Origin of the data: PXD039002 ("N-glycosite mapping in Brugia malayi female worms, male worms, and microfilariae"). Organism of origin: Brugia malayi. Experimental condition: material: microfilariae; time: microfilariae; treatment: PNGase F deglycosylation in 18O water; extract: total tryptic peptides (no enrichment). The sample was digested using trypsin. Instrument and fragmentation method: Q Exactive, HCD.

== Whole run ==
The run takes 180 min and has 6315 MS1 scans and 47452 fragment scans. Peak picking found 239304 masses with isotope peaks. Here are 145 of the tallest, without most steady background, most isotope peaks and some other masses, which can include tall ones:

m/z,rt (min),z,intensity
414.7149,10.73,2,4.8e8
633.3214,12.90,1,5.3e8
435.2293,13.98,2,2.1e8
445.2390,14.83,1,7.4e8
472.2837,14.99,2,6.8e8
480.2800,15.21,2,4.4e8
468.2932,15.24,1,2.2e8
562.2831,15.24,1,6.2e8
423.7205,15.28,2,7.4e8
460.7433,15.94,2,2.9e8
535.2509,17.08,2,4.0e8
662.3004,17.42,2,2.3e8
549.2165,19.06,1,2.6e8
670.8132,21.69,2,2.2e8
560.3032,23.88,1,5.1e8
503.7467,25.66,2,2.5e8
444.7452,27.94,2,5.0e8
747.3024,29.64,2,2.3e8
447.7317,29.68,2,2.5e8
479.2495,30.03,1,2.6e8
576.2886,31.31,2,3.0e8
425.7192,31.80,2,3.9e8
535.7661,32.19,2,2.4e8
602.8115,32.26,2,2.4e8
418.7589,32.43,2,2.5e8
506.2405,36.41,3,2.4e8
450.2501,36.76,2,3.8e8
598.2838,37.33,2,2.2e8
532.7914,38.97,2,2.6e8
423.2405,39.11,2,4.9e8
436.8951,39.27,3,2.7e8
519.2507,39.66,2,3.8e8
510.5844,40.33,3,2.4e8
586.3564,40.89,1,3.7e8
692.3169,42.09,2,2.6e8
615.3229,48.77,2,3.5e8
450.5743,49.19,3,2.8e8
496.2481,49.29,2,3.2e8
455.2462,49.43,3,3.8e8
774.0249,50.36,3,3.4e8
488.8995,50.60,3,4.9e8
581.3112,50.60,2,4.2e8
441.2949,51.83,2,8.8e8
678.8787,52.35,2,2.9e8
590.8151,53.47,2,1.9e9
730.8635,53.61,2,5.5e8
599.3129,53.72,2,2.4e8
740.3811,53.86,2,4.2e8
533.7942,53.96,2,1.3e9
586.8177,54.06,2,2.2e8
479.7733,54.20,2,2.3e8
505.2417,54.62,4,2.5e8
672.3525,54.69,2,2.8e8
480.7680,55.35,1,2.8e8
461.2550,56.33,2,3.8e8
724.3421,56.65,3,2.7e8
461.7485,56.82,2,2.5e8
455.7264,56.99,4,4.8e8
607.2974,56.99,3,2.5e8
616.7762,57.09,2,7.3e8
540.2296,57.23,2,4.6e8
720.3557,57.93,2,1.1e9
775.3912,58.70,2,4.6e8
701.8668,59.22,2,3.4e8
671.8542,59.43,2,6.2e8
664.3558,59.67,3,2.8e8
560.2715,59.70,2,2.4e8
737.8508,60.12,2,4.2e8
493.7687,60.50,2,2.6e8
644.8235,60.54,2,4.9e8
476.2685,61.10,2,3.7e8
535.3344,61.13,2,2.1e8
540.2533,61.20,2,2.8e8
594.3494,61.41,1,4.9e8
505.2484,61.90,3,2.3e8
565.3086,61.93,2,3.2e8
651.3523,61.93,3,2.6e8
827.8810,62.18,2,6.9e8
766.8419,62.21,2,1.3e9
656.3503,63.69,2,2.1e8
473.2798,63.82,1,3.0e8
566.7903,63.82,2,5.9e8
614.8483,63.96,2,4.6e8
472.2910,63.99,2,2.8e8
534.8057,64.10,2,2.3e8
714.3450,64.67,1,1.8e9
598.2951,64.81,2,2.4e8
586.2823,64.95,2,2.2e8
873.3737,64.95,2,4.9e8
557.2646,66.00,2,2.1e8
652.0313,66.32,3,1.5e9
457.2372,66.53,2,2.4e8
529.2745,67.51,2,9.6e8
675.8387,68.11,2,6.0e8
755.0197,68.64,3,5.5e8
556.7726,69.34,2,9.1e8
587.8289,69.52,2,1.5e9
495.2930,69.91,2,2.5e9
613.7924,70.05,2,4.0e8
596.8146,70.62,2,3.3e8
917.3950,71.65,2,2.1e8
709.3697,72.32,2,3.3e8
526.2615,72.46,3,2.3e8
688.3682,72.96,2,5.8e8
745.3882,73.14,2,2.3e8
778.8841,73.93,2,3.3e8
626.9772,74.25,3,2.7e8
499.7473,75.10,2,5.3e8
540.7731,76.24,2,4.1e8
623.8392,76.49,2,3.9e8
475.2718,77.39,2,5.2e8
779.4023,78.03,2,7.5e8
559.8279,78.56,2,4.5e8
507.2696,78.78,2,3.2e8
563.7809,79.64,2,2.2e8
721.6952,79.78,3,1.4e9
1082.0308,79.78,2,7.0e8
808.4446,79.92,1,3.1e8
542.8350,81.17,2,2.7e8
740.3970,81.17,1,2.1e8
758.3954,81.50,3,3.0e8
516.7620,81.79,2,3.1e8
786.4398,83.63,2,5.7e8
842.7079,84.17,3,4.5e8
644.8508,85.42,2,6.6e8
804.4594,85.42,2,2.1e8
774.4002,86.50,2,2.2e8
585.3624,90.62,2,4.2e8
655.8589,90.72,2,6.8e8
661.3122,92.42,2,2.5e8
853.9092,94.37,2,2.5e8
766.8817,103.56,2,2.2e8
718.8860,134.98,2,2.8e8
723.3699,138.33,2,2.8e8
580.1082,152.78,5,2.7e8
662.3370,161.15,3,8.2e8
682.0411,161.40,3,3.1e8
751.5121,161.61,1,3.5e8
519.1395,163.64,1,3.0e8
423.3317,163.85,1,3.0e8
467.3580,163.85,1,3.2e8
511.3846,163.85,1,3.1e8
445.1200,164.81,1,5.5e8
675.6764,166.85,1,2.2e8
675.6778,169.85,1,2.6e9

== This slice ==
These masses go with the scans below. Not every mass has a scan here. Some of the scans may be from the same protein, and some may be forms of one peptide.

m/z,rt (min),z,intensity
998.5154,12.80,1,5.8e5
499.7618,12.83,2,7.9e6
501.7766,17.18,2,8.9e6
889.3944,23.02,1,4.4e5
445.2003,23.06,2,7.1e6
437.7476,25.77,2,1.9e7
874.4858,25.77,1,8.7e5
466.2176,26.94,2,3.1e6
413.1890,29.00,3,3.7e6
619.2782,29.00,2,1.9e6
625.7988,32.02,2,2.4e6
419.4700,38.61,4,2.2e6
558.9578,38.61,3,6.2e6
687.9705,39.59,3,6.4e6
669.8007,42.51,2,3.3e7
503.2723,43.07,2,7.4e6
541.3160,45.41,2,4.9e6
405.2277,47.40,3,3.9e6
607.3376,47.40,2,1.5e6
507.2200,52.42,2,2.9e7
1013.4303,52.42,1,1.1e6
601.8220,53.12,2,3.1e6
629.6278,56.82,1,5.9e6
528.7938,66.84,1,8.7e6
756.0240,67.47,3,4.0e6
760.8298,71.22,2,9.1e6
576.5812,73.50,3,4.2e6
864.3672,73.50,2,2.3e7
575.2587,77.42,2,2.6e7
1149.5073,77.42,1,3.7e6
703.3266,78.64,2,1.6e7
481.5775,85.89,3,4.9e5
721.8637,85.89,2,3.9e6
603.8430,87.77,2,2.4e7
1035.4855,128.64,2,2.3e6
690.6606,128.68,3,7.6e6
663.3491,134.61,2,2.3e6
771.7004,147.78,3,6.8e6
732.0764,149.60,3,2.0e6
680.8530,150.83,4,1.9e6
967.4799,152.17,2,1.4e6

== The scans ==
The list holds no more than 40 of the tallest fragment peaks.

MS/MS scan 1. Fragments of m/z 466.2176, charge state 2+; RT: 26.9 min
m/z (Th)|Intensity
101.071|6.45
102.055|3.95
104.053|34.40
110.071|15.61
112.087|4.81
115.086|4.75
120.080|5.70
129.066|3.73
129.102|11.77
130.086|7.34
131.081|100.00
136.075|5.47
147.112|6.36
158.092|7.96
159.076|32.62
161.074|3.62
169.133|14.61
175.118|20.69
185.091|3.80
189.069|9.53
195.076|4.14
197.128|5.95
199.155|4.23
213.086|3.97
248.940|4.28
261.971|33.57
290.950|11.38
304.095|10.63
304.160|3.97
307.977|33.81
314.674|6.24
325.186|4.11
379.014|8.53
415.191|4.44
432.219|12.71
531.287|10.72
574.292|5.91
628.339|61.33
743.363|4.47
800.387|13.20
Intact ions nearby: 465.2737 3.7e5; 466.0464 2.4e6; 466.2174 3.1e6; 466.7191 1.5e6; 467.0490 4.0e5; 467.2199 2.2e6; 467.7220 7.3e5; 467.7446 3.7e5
Call: MGDPVQER
Assignment confidence: 99%
Source protein: BMA-HSP-110 (bma-hsp-110, A0A0K0IYH1)
Annotated peaks: 101.071 is Q immonium, 102.055 is E immonium, 104.053 is M immonium, 112.087 is R-NH3 immonium, 158.092 is y1-NH3, 161.074 is a2, 175.118 is y1, 189.069 is b2, 304.095 is b3, 304.160 is y2, 314.674 is y5^2, 325.186 is PVQ internal, 415.191 is y3-NH3, 432.219 is y3, 531.287 is y4, 628.339 is y5, 743.363 is y6, 800.387 is y7

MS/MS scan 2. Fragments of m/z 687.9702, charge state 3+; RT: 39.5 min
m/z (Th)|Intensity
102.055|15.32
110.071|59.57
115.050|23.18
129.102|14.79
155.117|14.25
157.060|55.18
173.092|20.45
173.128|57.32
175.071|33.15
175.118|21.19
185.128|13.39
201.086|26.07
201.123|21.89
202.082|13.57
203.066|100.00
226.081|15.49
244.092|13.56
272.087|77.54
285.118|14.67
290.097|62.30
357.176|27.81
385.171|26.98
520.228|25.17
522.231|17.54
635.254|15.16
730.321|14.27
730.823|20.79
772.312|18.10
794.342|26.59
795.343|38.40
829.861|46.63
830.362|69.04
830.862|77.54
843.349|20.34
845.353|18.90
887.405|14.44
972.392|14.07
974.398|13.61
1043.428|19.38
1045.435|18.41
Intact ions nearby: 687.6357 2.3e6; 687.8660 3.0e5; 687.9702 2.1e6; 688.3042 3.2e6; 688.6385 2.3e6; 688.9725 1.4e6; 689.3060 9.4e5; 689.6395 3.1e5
Call: not identified

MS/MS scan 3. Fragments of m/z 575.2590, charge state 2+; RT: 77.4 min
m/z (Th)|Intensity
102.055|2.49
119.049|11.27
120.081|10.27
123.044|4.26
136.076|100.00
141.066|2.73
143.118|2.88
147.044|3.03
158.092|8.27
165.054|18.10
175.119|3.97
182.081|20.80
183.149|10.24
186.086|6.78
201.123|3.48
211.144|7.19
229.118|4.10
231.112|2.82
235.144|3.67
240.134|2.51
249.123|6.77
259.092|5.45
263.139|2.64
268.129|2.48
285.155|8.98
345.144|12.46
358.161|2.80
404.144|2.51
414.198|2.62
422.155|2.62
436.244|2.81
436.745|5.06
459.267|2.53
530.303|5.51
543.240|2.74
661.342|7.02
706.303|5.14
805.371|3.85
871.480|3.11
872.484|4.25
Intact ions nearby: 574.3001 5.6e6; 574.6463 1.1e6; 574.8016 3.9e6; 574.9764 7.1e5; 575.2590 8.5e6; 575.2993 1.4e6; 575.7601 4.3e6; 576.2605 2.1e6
Call: NAVEEYVYY
Assignment confidence: 99%
Source protein: BMA-HSP-110 (bma-hsp-110, A0A0K0IYH1)
Annotated peaks: 102.055 is E immonium, 136.076 is Y immonium, 158.092 is a2, 182.081 is y1, 186.086 is b2, 201.123 is VE-CO internal, 229.118 is VE internal, 235.144 is YV-CO internal, 259.092 is EE internal, 263.139 is YV internal, 268.129 is b3-NH3, 285.155 is b3, 345.144 is y2, 358.161 is VEE internal, 404.144 is EEY-H2O internal, 414.198 is b4, 422.155 is EEY internal, 543.240 is b5, 706.303 is b6, 805.371 is b7

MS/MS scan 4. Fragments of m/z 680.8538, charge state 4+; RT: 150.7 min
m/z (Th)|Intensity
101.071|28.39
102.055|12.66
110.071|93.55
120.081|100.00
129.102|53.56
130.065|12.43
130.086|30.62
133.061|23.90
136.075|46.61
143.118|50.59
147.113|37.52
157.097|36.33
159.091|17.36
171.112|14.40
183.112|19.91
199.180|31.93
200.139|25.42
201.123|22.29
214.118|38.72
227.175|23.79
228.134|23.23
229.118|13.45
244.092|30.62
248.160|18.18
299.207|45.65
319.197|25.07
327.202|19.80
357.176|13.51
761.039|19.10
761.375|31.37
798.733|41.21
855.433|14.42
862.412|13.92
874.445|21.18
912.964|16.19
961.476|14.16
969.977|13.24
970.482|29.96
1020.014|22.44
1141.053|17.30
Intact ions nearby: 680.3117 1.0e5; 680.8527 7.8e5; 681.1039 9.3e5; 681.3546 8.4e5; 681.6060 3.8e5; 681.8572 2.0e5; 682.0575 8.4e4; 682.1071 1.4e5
Call: VGGIIDQVDGIVHFTHAVDEDAIATK
Assignment confidence: 90%
Source protein: COP9 signalosome complex subunit 4 (Bma-csn-4, A0A1P6C9C2)
Annotated peaks: 101.071 is Q immonium, 102.055 is E immonium, 110.071 is H immonium, 120.081 is F immonium, 129.102 is a2, 130.086 is y1-NH3, 143.118 is GI-CO internal, 147.113 is y1, 157.097 is b2, 171.112 is GI internal, 199.180 is II-CO internal, 200.139 is QV-CO internal, 201.123 is ID-CO internal, 214.118 is b3, 227.175 is II internal, 228.134 is QV internal, 229.118 is ID internal, 244.092 is DQ internal, 248.160 is y2, 299.207 is a4, 319.197 is y3, 327.202 is b4, 357.176 is IDQ internal, 761.039 is y21^3, 761.375 is y21^3 13C, 798.733 is y22^3, 855.433 is y24^3, 862.412 is y8, 874.445 is y25^3, 961.476 is y9, 969.977 is y18^2, 970.482 is y18^2 13C, 1141.053 is y21^2

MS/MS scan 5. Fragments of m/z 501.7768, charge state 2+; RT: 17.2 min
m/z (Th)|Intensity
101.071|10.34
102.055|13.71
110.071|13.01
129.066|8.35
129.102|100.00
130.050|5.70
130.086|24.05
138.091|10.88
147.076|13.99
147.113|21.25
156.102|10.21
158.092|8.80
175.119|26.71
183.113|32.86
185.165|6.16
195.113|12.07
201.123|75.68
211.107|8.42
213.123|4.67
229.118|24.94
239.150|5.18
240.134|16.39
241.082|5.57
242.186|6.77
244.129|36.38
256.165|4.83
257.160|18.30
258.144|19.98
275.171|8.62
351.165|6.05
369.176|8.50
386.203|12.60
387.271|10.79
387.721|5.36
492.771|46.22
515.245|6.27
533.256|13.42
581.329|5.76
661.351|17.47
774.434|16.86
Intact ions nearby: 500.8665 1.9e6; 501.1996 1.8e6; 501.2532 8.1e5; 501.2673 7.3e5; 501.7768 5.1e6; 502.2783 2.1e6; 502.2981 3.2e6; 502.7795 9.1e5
Call: EVIKEEQK
Assignment confidence: 99%
Source protein: Bm4893 (Bm4893, A0A1I9GCK7)
Annotated peaks: 101.071 is Q immonium, 102.055 is a1, 129.102 is y1-H2O, 130.086 is y1-NH3, 147.113 is y1, 201.123 is a2, 211.107 is b2-H2O, 229.118 is b2, 242.186 is IK internal, 257.160 is y2-H2O, 258.144 is y2-NH3, 275.171 is y2, 386.203 is y3-H2O, 387.721 is y6^2, 492.771 is parent-H2O^2, 515.245 is y4-H2O, 533.256 is y4, 581.329 is b5-H2O, 661.351 is y5, 774.434 is y6

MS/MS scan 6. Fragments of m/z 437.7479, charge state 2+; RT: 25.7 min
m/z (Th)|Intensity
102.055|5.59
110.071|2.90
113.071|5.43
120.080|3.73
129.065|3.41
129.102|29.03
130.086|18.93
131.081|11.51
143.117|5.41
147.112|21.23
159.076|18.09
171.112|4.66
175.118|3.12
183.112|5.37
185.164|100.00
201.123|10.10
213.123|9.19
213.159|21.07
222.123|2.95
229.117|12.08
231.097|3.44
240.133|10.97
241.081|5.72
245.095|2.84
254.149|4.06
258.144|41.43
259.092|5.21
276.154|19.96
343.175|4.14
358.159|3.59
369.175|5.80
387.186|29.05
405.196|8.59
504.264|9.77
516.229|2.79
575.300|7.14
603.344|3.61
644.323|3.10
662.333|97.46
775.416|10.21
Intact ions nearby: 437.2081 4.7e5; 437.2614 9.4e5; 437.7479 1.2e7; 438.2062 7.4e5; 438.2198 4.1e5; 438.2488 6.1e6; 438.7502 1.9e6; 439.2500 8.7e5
Call: VISAVEEK
Assignment confidence: 99%
Source protein: BMA-HSP-110 (bma-hsp-110, A0A0K0IYH1)
Annotated peaks: 102.055 is E immonium, 129.102 is y1-H2O, 130.086 is y1-NH3, 131.081 is SA-CO internal, 143.117 is AV-CO internal, 147.112 is y1, 159.076 is SA internal, 171.112 is AV internal, 183.112 is IS-H2O internal, 185.164 is a2, 201.123 is IS internal, 213.159 is b2, 229.117 is VE internal, 231.097 is EE-CO internal, 241.081 is EE-H2O internal, 258.144 is y2-H2O, 259.092 is EE internal, 276.154 is y2, 358.159 is VEE internal, 387.186 is y3-H2O, 405.196 is y3, 504.264 is y4, 575.300 is y5, 644.323 is y6-H2O, 662.333 is y6, 775.416 is y7

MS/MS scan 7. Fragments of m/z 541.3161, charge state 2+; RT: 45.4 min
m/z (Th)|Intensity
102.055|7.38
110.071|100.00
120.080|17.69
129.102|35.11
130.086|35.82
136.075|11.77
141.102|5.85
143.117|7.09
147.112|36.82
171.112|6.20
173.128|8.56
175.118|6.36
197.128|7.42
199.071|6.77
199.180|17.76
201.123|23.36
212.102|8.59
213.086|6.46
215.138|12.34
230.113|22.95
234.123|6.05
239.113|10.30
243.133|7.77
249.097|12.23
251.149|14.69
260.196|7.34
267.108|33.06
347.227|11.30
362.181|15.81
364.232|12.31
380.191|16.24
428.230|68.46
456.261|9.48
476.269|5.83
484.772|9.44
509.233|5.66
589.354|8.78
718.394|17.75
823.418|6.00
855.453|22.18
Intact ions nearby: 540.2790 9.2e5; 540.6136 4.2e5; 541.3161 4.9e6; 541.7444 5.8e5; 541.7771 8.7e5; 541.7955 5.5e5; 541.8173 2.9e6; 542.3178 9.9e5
Call: ILHEIESLK
Assignment confidence: 99%
Source protein: Bm4893 (Bm4893, A0A1I9GCK7)
Annotated peaks: 102.055 is E immonium, 110.071 is H immonium, 129.102 is y1-H2O, 130.086 is y1-NH3, 147.112 is y1, 173.128 is SL-CO internal, 199.180 is a2, 201.123 is SL internal, 215.138 is EI-CO internal, 239.113 is HE-CO internal, 243.133 is EI internal, 249.097 is HE-H2O internal, 251.149 is LH internal, 260.196 is y2, 267.108 is HE internal, 347.227 is y3, 362.181 is LHE-H2O internal, 364.232 is b3, 380.191 is LHE internal, 428.230 is y7^2, 476.269 is y4, 484.772 is y8^2, 509.233 is HEIE internal, 589.354 is y5, 718.394 is y6, 855.453 is y7

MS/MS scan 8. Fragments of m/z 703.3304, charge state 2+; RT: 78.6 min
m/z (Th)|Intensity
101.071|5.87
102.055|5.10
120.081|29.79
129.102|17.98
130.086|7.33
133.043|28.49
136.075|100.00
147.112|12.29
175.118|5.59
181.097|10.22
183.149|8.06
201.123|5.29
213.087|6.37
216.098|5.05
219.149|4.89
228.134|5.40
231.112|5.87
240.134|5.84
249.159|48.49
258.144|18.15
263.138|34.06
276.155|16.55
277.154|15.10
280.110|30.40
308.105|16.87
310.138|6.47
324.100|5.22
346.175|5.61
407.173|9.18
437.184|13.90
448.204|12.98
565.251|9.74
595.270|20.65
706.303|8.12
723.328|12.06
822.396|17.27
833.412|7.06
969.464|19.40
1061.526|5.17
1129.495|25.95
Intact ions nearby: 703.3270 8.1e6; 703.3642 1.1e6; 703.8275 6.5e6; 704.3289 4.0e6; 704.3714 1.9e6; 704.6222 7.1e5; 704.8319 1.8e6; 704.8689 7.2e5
Call: LYC[Carbamidomethyl]FVQFGDEK
Assignment confidence: 90%
Source protein: Bm4893 (Bm4893, A0A1I9GCK7)
Annotated peaks: 101.071 is Q immonium, 102.055 is E immonium, 120.081 is F immonium, 129.102 is y1-H2O, 130.086 is y1-NH3, 133.043 is C(cam) immonium, 136.075 is Y immonium, 147.112 is y1, 228.134 is VQ internal, 249.159 is a2, 258.144 is y2-H2O, 276.155 is y2, 277.154 is b2, 280.110 is C[Carbamidomethyl]F-CO internal, 308.105 is C[Carbamidomethyl]F internal, 324.100 is YC[Carbamidomethyl] internal, 407.173 is C[Carbamidomethyl]FV internal, 437.184 is b3, 448.204 is y4, 565.251 is y9^2, 595.270 is y5, 706.303 is y6-NH3, 723.328 is y6, 822.396 is y7, 969.464 is y8, 1129.495 is y9

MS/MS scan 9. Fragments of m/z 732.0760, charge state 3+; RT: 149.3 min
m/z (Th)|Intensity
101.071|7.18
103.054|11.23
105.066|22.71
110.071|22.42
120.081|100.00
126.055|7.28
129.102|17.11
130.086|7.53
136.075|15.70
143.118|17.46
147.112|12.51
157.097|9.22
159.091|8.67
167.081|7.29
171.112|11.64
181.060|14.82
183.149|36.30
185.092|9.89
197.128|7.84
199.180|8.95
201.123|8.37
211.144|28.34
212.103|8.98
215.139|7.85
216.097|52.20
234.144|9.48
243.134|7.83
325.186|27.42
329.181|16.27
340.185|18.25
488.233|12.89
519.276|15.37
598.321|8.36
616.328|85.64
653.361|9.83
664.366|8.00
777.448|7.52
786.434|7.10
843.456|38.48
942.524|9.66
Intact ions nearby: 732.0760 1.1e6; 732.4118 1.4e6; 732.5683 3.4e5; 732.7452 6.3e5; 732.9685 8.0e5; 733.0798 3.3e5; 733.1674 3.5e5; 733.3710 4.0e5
Call: SQLPINPLELFVGGLPPSTSK
Assignment confidence: 99%
Source protein: Bm4893 (Bm4893, A0A1I9GCK7)
Annotated peaks: 101.071 is Q immonium, 120.081 is F immonium, 129.102 is y1-H2O, 130.086 is y1-NH3, 143.118 is GL-CO internal, 147.112 is y1, 157.097 is VG internal, 167.081 is PS-H2O internal, 171.112 is GL internal, 183.149 is LP-CO internal, 185.092 is PS internal, 211.144 is LP internal, 212.103 is NP internal, 215.139 is LE-CO internal, 216.097 is b2, 234.144 is y2, 243.134 is LE internal, 325.186 is PIN internal, 329.181 is b3, 340.185 is PLE internal, 519.276 is y5, 598.321 is y6-H2O, 616.328 is y6, 653.361 is b6, 664.366 is PINPLE internal, 786.434 is y8, 843.456 is y9, 942.524 is y10

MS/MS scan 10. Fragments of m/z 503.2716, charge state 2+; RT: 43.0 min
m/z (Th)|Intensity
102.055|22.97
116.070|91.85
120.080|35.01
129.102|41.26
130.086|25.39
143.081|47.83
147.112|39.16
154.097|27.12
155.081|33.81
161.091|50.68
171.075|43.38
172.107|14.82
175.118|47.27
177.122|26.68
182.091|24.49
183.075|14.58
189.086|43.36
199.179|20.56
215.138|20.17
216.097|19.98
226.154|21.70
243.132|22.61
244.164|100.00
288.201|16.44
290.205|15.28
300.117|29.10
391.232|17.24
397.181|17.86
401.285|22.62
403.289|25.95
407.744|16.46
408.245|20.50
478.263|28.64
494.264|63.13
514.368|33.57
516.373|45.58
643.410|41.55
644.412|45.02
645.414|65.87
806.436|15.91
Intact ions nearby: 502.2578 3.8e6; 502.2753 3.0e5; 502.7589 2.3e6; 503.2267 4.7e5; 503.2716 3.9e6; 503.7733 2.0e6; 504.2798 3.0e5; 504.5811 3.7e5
Call: QATNISFPK
Assignment confidence: 99%
Source protein: Bm4893 (Bm4893, A0A1I9GCK7)
Annotated peaks: 120.080 is F immonium, 129.102 is y1-H2O, 130.086 is y1-NH3, 147.112 is y1, 172.107 is a2, 182.091 is b2-H2O, 183.075 is b2-NH3, 226.154 is y2-H2O, 244.164 is y2, 391.232 is y3, 397.181 is b4-H2O, 478.263 is y4, 494.264 is parent-H2O^2, 806.436 is y7

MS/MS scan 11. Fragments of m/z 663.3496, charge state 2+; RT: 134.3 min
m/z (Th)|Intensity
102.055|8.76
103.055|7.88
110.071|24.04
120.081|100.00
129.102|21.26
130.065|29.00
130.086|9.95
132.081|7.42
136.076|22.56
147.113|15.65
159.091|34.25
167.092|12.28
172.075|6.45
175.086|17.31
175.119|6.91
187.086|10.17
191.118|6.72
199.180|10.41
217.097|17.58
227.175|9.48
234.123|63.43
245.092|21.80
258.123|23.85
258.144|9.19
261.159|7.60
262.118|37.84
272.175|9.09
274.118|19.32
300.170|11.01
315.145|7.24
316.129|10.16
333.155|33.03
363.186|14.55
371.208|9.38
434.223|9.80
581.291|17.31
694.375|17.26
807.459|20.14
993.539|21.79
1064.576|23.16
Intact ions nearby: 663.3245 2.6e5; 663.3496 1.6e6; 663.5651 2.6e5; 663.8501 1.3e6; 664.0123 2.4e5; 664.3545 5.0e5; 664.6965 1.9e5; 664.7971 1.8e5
Call: NFAWLIFASEK
Assignment confidence: 99%
Source protein: Bm4893 (Bm4893, A0A1I9GCK7)
Annotated peaks: 102.055 is E immonium, 120.081 is F immonium, 129.102 is y1-H2O, 130.086 is y1-NH3, 147.113 is y1, 159.091 is W immonium, 199.180 is LI-CO internal, 227.175 is LI internal, 234.123 is a2, 245.092 is b2-NH3, 258.123 is AW internal, 258.144 is y2-H2O, 261.159 is IF internal, 262.118 is b2, 272.175 is WL-CO internal, 300.170 is WL internal, 315.145 is b3-H2O, 316.129 is b3-NH3, 333.155 is b3, 363.186 is y3, 371.208 is AWL internal, 434.223 is y4, 581.291 is y5, 694.375 is y6, 807.459 is y7, 993.539 is y8, 1064.576 is y9

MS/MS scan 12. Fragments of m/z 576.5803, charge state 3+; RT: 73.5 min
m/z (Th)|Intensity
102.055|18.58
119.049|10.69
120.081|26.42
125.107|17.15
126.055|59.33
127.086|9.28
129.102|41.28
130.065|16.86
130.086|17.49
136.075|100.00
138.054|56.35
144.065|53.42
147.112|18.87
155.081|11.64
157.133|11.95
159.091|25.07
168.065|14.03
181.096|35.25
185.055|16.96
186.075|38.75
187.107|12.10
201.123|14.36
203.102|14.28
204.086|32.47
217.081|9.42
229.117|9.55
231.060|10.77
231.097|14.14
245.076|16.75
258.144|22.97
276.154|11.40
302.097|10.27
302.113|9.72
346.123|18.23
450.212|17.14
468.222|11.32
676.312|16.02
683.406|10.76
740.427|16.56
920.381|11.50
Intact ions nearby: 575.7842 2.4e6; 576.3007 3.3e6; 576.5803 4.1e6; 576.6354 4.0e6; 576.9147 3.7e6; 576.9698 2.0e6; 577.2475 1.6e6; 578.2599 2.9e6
Call: TEDWLYDEGEDVEK
Assignment confidence: 90%
Source protein: BMA-HSP-110 (bma-hsp-110, A0A0K0IYH1)
Annotated peaks: 102.055 is E immonium, 129.102 is y1-H2O, 130.086 is y1-NH3, 136.075 is Y immonium, 147.112 is y1, 159.091 is W immonium, 203.102 is a2, 231.097 is b2, 258.144 is y2-H2O, 276.154 is y2, 302.097 is DEG internal, 346.123 is b3, 676.312 is y6, 920.381 is y8

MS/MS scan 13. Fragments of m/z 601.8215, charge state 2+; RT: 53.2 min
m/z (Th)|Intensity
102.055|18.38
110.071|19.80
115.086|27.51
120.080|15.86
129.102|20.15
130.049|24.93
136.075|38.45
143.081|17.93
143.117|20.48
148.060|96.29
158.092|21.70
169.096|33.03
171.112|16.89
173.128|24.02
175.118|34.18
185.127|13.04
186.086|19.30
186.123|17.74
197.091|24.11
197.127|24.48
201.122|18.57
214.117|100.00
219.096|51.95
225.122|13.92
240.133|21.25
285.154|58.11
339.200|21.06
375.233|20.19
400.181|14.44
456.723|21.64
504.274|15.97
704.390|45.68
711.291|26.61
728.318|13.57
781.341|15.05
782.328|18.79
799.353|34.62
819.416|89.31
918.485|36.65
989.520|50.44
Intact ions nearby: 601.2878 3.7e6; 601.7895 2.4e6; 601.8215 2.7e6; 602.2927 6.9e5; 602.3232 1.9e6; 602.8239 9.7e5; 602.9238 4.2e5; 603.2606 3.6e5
Call: VNAVDSIELSR
Assignment confidence: 99%
Source protein: Bm4648 (Bm4648, A0A0K0JFK6)
Annotated peaks: 102.055 is E immonium, 143.117 is AV-CO internal, 158.092 is y1-NH3, 171.112 is AV internal, 173.128 is SI-CO internal, 175.118 is y1, 186.086 is NA internal, 186.123 is a2, 197.091 is b2-NH3, 201.122 is SI internal, 214.117 is b2, 285.154 is b3, 375.233 is y3, 400.181 is NAVD internal, 504.274 is y4, 704.390 is y6, 819.416 is y7, 918.485 is y8, 989.520 is y9

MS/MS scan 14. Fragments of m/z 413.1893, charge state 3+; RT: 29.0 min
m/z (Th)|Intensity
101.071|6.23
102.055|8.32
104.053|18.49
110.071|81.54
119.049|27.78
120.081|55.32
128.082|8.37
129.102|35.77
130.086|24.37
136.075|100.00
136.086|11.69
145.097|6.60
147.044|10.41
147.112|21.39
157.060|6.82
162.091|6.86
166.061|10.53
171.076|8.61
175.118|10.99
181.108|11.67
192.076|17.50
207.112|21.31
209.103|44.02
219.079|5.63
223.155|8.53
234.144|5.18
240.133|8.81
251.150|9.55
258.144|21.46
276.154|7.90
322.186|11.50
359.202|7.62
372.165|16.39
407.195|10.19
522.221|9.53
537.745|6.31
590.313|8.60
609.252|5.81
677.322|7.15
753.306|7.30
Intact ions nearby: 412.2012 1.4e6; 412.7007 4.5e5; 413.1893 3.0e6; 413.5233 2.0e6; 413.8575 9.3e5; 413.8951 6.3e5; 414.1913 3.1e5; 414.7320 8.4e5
Call: YAHLGSSDMEK
Assignment confidence: 99%
Source protein: BMA-HSP-110 (bma-hsp-110, A0A0K0IYH1)
Annotated peaks: 102.055 is E immonium, 104.053 is M immonium, 110.071 is H immonium, 129.102 is y1-H2O, 130.086 is y1-NH3, 136.075 is Y immonium, 147.112 is y1, 181.108 is AH-CO internal, 207.112 is a2, 209.103 is AH internal, 223.155 is HL-CO internal, 251.150 is HL internal, 258.144 is y2-H2O, 276.154 is y2, 322.186 is AHL internal, 372.165 is b3, 407.195 is y3, 522.221 is y4, 537.745 is y10^2, 609.252 is y5, 753.306 is y7

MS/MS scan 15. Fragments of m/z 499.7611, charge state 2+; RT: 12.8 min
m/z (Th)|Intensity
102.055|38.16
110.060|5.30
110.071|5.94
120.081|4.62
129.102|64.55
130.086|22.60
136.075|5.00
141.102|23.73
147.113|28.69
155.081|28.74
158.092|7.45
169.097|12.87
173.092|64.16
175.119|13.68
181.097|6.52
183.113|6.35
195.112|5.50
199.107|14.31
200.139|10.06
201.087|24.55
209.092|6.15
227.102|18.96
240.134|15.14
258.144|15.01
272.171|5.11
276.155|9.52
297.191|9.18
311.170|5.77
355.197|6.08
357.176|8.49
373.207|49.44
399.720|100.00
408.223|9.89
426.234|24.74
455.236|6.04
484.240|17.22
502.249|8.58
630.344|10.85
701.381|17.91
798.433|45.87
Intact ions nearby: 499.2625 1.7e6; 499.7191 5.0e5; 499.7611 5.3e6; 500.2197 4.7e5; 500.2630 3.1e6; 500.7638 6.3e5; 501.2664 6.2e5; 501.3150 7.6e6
Call: AEPAKEPEK
Assignment confidence: 99%
Source protein: BMA-HSP-110 (bma-hsp-110, A0A0K0IYH1)
Annotated peaks: 102.055 is E immonium, 129.102 is y1-H2O, 130.086 is y1-NH3, 141.102 is PA-CO internal, 147.113 is y1, 169.097 is PA internal, 173.092 is a2, 199.107 is EP-CO internal, 200.139 is AK internal, 201.087 is b2, 209.092 is EP-H2O internal, 227.102 is EP internal, 240.134 is b5-H2O^2, 258.144 is y2-H2O, 276.155 is y2, 297.191 is PAK internal, 355.197 is y3-H2O, 373.207 is y3, 399.720 is y7^2, 426.234 is EPAK internal, 455.236 is y8-H2O^2, 484.240 is y4-H2O, 502.249 is y4, 630.344 is y5, 701.381 is y6, 798.433 is y7

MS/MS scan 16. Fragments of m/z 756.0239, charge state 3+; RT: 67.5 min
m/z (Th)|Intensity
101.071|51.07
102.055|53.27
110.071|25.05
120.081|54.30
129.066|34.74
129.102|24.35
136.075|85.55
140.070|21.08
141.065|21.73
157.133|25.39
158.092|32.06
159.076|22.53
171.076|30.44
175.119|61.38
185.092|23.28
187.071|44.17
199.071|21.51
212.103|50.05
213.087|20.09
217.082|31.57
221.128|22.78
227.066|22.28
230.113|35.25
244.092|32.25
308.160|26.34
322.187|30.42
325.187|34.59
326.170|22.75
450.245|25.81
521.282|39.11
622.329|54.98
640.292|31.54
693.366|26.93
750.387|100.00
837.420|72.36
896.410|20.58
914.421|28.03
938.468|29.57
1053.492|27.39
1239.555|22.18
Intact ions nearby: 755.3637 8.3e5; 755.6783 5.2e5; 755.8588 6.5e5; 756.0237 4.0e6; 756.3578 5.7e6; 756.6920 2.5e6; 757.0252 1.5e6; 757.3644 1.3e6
Call: QTLANEEQIGEDTSGATAQFR
Assignment confidence: 99%
Source protein: Bm4648 (Bm4648, A0A0K0JFK6)
Annotated peaks: 101.071 is a1, 102.055 is E immonium, 120.081 is F immonium, 129.066 is GA internal, 158.092 is y1-NH3, 159.076 is GE-CO internal, 175.119 is y1, 187.071 is GE internal, 199.071 is DT-H2O internal, 212.103 is b2-H2O, 213.087 is b2-NH3, 217.082 is DT internal, 230.113 is b2, 244.092 is NE internal, 322.187 is y2, 325.187 is b3-H2O, 326.170 is b3-NH3, 450.245 is y3, 521.282 is y4, 622.329 is y5, 640.292 is b6-NH3, 693.366 is y6, 750.387 is y7, 837.420 is y8, 896.410 is b8-H2O, 914.421 is b8, 938.468 is y9, 1053.492 is y10, 1239.555 is y12

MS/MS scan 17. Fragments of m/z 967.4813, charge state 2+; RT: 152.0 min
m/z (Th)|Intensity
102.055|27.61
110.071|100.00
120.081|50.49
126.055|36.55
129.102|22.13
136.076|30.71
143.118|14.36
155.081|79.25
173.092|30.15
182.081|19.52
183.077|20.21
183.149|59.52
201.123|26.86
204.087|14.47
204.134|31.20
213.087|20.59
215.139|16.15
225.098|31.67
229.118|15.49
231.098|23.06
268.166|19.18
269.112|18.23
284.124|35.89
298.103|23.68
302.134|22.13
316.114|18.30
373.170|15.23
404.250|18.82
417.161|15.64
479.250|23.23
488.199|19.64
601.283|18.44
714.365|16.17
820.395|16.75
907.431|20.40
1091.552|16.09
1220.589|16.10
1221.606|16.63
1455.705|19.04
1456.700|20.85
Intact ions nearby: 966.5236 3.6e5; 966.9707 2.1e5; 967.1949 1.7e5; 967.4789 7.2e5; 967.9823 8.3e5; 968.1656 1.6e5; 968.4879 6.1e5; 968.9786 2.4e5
Call: none found

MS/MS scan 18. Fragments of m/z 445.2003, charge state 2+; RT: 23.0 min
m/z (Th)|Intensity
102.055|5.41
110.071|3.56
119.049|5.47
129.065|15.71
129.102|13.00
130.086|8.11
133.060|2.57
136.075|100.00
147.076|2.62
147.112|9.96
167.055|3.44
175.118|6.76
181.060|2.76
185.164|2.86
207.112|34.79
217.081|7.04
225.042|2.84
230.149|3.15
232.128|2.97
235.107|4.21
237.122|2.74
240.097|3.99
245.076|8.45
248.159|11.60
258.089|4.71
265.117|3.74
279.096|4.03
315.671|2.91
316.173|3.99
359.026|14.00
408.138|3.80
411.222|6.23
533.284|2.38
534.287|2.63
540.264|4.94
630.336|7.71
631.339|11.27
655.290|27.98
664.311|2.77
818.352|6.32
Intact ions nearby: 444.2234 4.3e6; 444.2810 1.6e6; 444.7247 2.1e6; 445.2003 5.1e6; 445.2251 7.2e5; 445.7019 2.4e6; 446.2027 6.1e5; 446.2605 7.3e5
Call: AYDEYTK
Assignment confidence: 99%
Source protein: BMA-HSP-110 (bma-hsp-110, A0A0K0IYH1)
Annotated peaks: 102.055 is E immonium, 129.102 is y1-H2O, 130.086 is y1-NH3, 136.075 is Y immonium, 147.112 is y1, 207.112 is a2, 217.081 is DE-CO internal, 230.149 is y2-H2O, 235.107 is b2, 237.122 is YT-CO internal, 245.076 is DE internal, 248.159 is y2, 265.117 is YT internal, 279.096 is YD internal, 408.138 is YDE internal, 411.222 is y3, 540.264 is y4, 655.290 is y5, 818.352 is y6

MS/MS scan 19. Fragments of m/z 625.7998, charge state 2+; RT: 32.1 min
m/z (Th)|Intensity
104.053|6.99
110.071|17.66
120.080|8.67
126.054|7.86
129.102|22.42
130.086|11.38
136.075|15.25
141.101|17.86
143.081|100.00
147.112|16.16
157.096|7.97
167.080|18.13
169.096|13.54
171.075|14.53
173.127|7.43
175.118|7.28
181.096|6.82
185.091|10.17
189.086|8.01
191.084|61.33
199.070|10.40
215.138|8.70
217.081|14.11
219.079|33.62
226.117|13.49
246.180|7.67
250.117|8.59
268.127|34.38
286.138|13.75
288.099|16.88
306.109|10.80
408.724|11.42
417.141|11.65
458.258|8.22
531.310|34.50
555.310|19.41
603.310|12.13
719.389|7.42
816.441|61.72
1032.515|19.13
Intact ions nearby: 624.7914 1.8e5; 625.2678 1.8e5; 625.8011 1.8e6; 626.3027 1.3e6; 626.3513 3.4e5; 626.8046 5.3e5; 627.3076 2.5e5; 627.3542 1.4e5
Call: SMSEPSTPSTVK
Assignment confidence: 99%
Source protein: Bm4893 (Bm4893, A0A1I9GCK7)
Annotated peaks: 104.053 is M immonium, 129.102 is y1-H2O, 130.086 is y1-NH3, 147.112 is y1, 157.096 is PS-CO internal, 167.080 is PS-H2O internal, 171.075 is ST-H2O internal, 185.091 is PS internal, 189.086 is ST internal, 191.084 is a2, 199.070 is SE-H2O internal, 217.081 is SE internal, 219.079 is b2, 246.180 is y2, 268.127 is PST-H2O internal, 286.138 is PST internal, 288.099 is b3-H2O, 306.109 is b3, 408.724 is y8^2, 417.141 is b4-H2O, 531.310 is y5, 719.389 is y7, 816.441 is y8, 1032.515 is y10

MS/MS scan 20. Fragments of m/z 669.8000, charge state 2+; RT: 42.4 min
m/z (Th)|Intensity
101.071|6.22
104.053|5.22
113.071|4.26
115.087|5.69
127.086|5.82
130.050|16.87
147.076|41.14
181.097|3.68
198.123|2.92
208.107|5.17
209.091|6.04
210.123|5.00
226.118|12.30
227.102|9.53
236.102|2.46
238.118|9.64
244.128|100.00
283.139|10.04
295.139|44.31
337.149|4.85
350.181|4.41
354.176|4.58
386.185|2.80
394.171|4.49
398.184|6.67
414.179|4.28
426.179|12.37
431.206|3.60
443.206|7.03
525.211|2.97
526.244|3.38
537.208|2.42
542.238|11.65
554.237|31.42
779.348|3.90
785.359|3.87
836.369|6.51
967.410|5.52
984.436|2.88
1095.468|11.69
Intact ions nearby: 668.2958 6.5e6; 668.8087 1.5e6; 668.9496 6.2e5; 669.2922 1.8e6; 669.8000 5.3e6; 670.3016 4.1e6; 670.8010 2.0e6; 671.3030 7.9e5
Call: no reliable match

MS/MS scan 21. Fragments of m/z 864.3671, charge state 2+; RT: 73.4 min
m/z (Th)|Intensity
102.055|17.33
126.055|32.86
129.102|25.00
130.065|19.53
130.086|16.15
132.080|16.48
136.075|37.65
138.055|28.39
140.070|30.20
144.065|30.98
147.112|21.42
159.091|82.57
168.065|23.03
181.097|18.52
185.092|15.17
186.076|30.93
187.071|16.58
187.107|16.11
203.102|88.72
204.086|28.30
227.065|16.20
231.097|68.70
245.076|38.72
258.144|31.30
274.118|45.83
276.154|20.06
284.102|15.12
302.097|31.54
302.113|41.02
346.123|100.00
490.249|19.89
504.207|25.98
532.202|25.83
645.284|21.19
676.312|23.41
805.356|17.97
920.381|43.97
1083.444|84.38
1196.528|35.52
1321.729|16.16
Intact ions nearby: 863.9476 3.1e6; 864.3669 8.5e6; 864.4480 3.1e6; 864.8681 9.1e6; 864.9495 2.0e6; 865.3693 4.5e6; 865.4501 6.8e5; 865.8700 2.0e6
Same neutral mass as scan 12, in a different charge state and at about the same time. The peaks in common include that scan's b2, b3, y1, y2, y6 and y8.
Call: TEDWLYDEGEDVEK
Assignment confidence: 99%
Source protein: BMA-HSP-110 (bma-hsp-110, A0A0K0IYH1)
Annotated peaks: 102.055 is E immonium, 129.102 is y1-H2O, 130.086 is y1-NH3, 136.075 is Y immonium, 147.112 is y1, 159.091 is W immonium, 187.071 is EG internal, 203.102 is a2, 227.065 is ED-H2O internal, 231.097 is b2, 245.076 is ED internal, 258.144 is y2-H2O, 274.118 is DW-CO internal, 276.154 is y2, 302.097 is DEG internal, 302.113 is DW internal, 346.123 is b3, 490.249 is y4, 504.207 is a4, 532.202 is b4, 645.284 is b5, 676.312 is y6, 805.356 is y7, 920.381 is y8, 1083.444 is y9, 1196.528 is y10

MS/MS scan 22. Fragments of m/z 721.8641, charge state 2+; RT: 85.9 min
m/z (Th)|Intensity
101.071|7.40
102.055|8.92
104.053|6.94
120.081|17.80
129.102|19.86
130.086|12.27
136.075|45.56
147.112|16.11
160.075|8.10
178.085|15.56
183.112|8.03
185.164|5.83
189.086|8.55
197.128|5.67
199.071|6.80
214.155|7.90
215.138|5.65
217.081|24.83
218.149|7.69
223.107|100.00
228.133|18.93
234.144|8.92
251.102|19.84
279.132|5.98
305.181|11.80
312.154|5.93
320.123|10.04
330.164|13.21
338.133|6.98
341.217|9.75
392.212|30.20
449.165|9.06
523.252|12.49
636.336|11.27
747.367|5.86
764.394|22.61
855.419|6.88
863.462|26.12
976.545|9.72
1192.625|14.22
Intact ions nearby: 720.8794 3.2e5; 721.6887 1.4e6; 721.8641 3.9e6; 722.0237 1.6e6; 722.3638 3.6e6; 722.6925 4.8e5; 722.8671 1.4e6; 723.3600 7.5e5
Call: SYSELVQIMSSAK
Assignment confidence: 99%
Source protein: Bm4893 (Bm4893, A0A1I9GCK7)
Annotated peaks: 101.071 is Q immonium, 102.055 is E immonium, 104.053 is M immonium, 129.102 is y1-H2O, 130.086 is y1-NH3, 136.075 is Y immonium, 147.112 is y1, 189.086 is SE-CO internal, 199.071 is SE-H2O internal, 217.081 is SE internal, 218.149 is y2, 223.107 is a2, 228.133 is VQ internal, 251.102 is b2, 305.181 is y3, 312.154 is SEL-H2O internal, 320.123 is b3-H2O, 330.164 is SEL internal, 338.133 is b3, 341.217 is LVQ internal, 392.212 is y4, 449.165 is b4-H2O, 523.252 is y5, 636.336 is y6, 747.367 is y7-NH3, 764.394 is y7, 863.462 is y8, 976.545 is y9, 1192.625 is y11

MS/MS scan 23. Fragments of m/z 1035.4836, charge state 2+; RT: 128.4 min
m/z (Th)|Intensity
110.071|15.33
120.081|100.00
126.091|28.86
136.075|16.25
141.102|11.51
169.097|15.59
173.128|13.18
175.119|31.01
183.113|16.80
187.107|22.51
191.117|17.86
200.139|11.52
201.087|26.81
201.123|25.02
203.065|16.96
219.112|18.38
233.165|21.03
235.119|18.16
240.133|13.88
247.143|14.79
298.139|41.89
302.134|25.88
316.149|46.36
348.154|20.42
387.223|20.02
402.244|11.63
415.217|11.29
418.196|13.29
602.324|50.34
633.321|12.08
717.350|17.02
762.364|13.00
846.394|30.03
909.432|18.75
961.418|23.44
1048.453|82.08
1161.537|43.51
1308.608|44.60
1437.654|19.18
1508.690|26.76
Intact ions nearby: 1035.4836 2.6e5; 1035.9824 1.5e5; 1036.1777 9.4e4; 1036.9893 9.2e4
Call: LSDVFAEFISDEDAENLR
Assignment confidence: 99%
Source protein: BMA-HSP-110 (bma-hsp-110, A0A0K0IYH1)
Annotated peaks: 120.081 is F immonium, 173.128 is a2, 175.119 is y1, 183.113 is b2-H2O, 191.117 is FA-CO internal, 201.087 is AE internal, 201.123 is b2, 203.065 is SD internal, 219.112 is FA internal, 247.143 is VF internal, 298.139 is b3-H2O, 302.134 is SDV internal, 316.149 is b3, 348.154 is FAE internal, 387.223 is a4, 402.244 is y3, 415.217 is b4, 602.324 is y5, 633.321 is b6, 717.350 is y6, 762.364 is b7, 846.394 is y7, 909.432 is b8, 961.418 is y8, 1048.453 is y9, 1161.537 is y10, 1308.608 is y11, 1437.654 is y12, 1508.690 is y13

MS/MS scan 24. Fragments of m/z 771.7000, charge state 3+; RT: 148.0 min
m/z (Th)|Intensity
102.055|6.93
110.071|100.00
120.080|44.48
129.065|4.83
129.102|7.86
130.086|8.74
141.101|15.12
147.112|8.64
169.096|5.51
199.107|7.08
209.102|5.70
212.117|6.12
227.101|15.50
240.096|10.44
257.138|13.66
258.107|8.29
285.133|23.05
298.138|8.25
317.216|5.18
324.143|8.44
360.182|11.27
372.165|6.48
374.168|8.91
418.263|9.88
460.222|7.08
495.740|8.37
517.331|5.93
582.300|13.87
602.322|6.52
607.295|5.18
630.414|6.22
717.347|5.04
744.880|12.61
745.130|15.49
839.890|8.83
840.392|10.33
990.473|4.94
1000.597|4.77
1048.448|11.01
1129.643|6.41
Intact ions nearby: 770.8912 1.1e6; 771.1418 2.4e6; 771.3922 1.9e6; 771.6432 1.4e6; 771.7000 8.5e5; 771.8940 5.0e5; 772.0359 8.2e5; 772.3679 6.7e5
Compared with scan 23, the neutral mass is about 243.13 Da heavier. The peaks in common include scan 23's y5, y6 and y9.
Call: DKLSDVFAEFISDEDAENLR
Assignment confidence: 60%
Source protein: BMA-HSP-110 (bma-hsp-110, A0A0K0IYH1), if the peptide is right
Annotated peaks: 102.055 is E immonium, 120.080 is F immonium, 227.101 is b2-NH3, 257.138 is y4-H2O^2, 602.322 is y5, 717.347 is y6, 1048.448 is y9

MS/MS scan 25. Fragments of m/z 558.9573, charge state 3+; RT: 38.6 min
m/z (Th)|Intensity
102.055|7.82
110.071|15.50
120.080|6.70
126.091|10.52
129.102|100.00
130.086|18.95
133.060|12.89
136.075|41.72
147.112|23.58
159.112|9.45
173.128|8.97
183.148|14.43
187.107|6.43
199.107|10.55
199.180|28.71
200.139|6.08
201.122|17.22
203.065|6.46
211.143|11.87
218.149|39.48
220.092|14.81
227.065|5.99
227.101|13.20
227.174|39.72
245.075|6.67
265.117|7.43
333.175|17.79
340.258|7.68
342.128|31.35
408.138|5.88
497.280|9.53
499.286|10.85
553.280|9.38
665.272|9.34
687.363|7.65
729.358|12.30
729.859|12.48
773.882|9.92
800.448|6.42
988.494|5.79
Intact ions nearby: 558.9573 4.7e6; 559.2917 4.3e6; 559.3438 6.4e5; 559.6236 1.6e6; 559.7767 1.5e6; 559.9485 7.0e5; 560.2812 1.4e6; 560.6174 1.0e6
Call: KYEDEPLLKPEDAK
Assignment confidence: 99%
Source protein: Bm4893 (Bm4893, A0A1I9GCK7)
Annotated peaks: 102.055 is E immonium, 129.102 is y1-H2O, 130.086 is y1-NH3, 136.075 is Y immonium, 147.112 is y1, 200.139 is y2-H2O, 201.122 is y2-NH3, 218.149 is y2, 333.175 is y3, 342.128 is DEP internal, 408.138 is YED internal, 497.280 is y9-NH3^2, 553.280 is parent-NH3^3, 665.272 is b5, 687.363 is y6, 729.358 is b12^2, 729.859 is b12^2 13C, 773.882 is y13^2, 800.448 is y7, 988.494 is b8

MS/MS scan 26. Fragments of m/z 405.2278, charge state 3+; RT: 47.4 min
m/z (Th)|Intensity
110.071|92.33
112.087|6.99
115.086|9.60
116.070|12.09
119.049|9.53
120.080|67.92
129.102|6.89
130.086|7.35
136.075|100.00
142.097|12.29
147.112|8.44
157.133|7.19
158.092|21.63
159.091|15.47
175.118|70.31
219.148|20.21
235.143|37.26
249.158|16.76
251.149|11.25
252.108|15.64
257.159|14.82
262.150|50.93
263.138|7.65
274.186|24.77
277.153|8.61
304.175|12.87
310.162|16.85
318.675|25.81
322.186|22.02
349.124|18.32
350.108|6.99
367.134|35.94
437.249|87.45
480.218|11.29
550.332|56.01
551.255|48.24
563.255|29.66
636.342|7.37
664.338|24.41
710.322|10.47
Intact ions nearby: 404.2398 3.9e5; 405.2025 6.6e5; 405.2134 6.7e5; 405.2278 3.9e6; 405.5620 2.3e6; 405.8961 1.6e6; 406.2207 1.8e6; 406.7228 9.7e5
Call: ALHNDILYVR
Assignment confidence: 99%
Source protein: Bm4893 (Bm4893, A0A1I9GCK7)
Annotated peaks: 110.071 is H immonium, 112.087 is R-NH3 immonium, 136.075 is Y immonium, 157.133 is a2, 158.092 is y1-NH3, 175.118 is y1, 235.143 is YV-CO internal, 249.158 is LY-CO internal, 251.149 is LH internal, 252.108 is HN internal, 257.159 is y2-NH3, 263.138 is YV internal, 274.186 is y2, 277.153 is LY internal, 304.175 is b3-H2O, 322.186 is b3, 367.134 is HND internal, 437.249 is y3, 480.218 is LHND internal, 550.332 is y4, 551.255 is b5, 636.342 is a6, 664.338 is b6

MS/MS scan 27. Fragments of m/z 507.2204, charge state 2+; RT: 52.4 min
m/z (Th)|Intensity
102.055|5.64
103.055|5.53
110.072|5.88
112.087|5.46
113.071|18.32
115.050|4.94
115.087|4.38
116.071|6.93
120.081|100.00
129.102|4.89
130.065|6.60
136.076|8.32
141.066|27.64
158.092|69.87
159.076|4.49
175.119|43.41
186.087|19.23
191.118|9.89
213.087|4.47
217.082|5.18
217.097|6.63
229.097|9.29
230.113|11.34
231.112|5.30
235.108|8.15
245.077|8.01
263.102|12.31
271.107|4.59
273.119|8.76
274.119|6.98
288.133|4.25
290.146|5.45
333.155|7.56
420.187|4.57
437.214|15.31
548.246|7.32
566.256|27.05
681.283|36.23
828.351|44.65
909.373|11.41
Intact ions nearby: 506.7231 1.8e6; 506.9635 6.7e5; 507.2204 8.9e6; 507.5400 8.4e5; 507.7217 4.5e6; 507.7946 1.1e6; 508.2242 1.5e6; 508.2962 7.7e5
Call: NAFDEFDR
Assignment confidence: 99%
Source protein: BMA-HSP-110 (bma-hsp-110, A0A0K0IYH1)
Annotated peaks: 102.055 is E immonium, 112.087 is R-NH3 immonium, 120.081 is F immonium, 158.092 is a2, 175.119 is y1, 186.087 is b2, 217.082 is DE-CO internal, 235.108 is FD-CO internal, 245.077 is DE internal, 263.102 is FD internal, 273.119 is y2-NH3, 290.146 is y2, 333.155 is b3, 420.187 is y3-NH3, 437.214 is y3, 548.246 is y4-H2O, 566.256 is y4, 681.283 is y5, 828.351 is y6

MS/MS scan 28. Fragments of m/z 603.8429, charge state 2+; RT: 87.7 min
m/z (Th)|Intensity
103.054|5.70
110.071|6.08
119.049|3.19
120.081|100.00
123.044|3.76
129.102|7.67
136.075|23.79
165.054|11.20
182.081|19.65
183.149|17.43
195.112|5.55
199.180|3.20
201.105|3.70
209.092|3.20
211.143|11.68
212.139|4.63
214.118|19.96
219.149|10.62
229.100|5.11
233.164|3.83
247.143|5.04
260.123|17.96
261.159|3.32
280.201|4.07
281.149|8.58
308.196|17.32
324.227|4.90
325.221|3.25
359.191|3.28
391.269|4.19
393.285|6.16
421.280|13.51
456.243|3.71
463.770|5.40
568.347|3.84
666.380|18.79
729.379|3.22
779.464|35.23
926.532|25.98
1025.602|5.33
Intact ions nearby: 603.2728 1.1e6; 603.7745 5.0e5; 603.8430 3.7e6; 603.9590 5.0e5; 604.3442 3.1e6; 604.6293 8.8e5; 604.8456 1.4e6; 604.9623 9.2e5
Call: KTEPPIIFVY
Assignment confidence: 99%
Source protein: BMA-HSP-110 (bma-hsp-110, A0A0K0IYH1)
Annotated peaks: 120.081 is F immonium, 136.075 is Y immonium, 182.081 is y1, 183.149 is PI-CO internal, 195.112 is PP internal, 211.143 is PI internal, 212.139 is b2-H2O, 219.149 is FV-CO internal, 233.164 is IF-CO internal, 247.143 is FV internal, 261.159 is IF internal, 281.149 is y2, 308.196 is PPI internal, 324.227 is PII internal, 359.191 is b3, 421.280 is PPII internal, 456.243 is b4, 463.770 is b8^2, 568.347 is PPIIF internal, 666.380 is b6, 779.464 is b7, 926.532 is b8, 1025.602 is b9

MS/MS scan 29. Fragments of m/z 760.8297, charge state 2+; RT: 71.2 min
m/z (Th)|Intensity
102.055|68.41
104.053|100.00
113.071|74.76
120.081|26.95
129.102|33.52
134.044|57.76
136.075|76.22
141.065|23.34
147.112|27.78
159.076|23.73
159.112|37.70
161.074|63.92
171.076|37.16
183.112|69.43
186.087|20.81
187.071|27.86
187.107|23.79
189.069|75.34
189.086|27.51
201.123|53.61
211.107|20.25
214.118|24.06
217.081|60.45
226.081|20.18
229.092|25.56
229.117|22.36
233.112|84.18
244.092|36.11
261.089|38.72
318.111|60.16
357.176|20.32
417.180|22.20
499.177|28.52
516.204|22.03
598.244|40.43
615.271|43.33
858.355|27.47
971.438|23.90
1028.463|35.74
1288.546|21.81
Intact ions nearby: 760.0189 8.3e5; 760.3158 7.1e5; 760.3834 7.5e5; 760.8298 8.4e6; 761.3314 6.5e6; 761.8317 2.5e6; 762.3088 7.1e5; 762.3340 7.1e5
Call: TDANNVNELGMEVD
Assignment confidence: 99%
Source protein: BMA-HSP-110 (bma-hsp-110, A0A0K0IYH1)
Annotated peaks: 102.055 is E immonium, 104.053 is M immonium, 134.044 is y1, 189.086 is a2, 217.081 is b2, 233.112 is y2, 318.111 is GME internal, 357.176 is NEL internal, 417.180 is GMEV internal, 499.177 is b5-NH3, 516.204 is b5, 598.244 is b6-NH3, 615.271 is b6, 858.355 is b8, 971.438 is b9, 1028.463 is b10, 1288.546 is b12

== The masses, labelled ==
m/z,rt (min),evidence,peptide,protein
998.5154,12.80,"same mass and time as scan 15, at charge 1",AEPAKEPEK,bma-hsp-110
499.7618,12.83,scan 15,AEPAKEPEK,bma-hsp-110
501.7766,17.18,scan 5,EVIKEEQK,Bm4893 (A0A1I9GCK7)
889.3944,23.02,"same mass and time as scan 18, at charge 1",AYDEYTK,bma-hsp-110
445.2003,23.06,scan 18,AYDEYTK,bma-hsp-110
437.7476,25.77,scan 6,VISAVEEK,bma-hsp-110
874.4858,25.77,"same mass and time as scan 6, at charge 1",VISAVEEK,bma-hsp-110
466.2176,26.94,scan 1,MGDPVQER,bma-hsp-110
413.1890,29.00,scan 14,YAHLGSSDMEK,bma-hsp-110
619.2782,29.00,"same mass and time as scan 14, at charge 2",YAHLGSSDMEK,bma-hsp-110
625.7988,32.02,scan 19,SMSEPSTPSTVK,Bm4893 (A0A1I9GCK7)
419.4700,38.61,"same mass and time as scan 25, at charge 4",KYEDEPLLKPEDAK,Bm4893 (A0A1I9GCK7)
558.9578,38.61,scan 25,KYEDEPLLKPEDAK,Bm4893 (A0A1I9GCK7)
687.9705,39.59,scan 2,no label,-
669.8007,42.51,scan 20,no label,-
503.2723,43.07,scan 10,QATNISFPK,Bm4893 (A0A1I9GCK7)
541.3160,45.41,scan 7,ILHEIESLK,Bm4893 (A0A1I9GCK7)
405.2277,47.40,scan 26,ALHNDILYVR,Bm4893 (A0A1I9GCK7)
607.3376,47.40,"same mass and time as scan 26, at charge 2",ALHNDILYVR,Bm4893 (A0A1I9GCK7)
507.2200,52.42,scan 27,NAFDEFDR,bma-hsp-110
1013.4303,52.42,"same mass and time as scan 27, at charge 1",NAFDEFDR,bma-hsp-110
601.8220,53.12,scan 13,VNAVDSIELSR,Bm4648 (A0A0K0JFK6)
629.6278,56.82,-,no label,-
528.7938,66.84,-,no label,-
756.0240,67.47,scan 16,QTLANEEQIGEDTSGATAQFR,Bm4648 (A0A0K0JFK6)
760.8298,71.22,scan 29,TDANNVNELGMEVD,bma-hsp-110
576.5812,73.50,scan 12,TEDWLYDEGEDVEK,bma-hsp-110
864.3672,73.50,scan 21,TEDWLYDEGEDVEK,bma-hsp-110
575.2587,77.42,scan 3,NAVEEYVYY,bma-hsp-110
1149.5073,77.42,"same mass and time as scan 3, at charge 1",NAVEEYVYY,bma-hsp-110
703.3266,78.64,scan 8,LYC[Carbamidomethyl]FVQFGDEK,Bm4893 (A0A1I9GCK7)
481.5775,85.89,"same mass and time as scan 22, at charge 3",SYSELVQIMSSAK,Bm4893 (A0A1I9GCK7)
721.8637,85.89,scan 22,SYSELVQIMSSAK,Bm4893 (A0A1I9GCK7)
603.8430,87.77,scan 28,KTEPPIIFVY,bma-hsp-110
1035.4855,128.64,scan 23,LSDVFAEFISDEDAENLR,bma-hsp-110
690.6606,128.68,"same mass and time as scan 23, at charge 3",LSDVFAEFISDEDAENLR,bma-hsp-110
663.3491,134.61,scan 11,NFAWLIFASEK,Bm4893 (A0A1I9GCK7)
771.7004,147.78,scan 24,DKLSDVFAEFISDEDAENLR (uncertain),"bma-hsp-110, if the peptide is right"
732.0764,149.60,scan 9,SQLPINPLELFVGGLPPSTSK,Bm4893 (A0A1I9GCK7)
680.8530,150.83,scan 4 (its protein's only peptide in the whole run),VGGIIDQVDGIVHFTHAVDEDAIATK,Bma-csn-4 (rests on one peptide)
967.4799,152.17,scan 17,no label,-

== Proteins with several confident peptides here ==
- Scans 1, 3, 6, 12, 14, 15, 18, 21, 23, 27, 28 and 29: 11 peptides of BMA-HSP-110 (bma-hsp-110, A0A0K0IYH1). These scans cover residues 604-612, 617-634, 640-653, 666-673, 682-689, 697-703, 708-726, 742-751, 778-786 and 804-817 of its 817 residues. Scan 24 may belong here too.
- Scans 5, 7, 8, 9, 10, 11, 19, 22, 25 and 26: 10 peptides of Bm4893 (Bm4893, A0A1I9GCK7). These scans cover residues 146-157, 206-218, 503-524, 550-559, 565-575, 612-632, 641-649, 657-667 and 772-780 of its 884 residues.
- Scans 13 and 16: 2 peptides of Bm4648 (Bm4648, A0A0K0JFK6). These scans cover residues 227-237 and 477-497 of its 574 residues.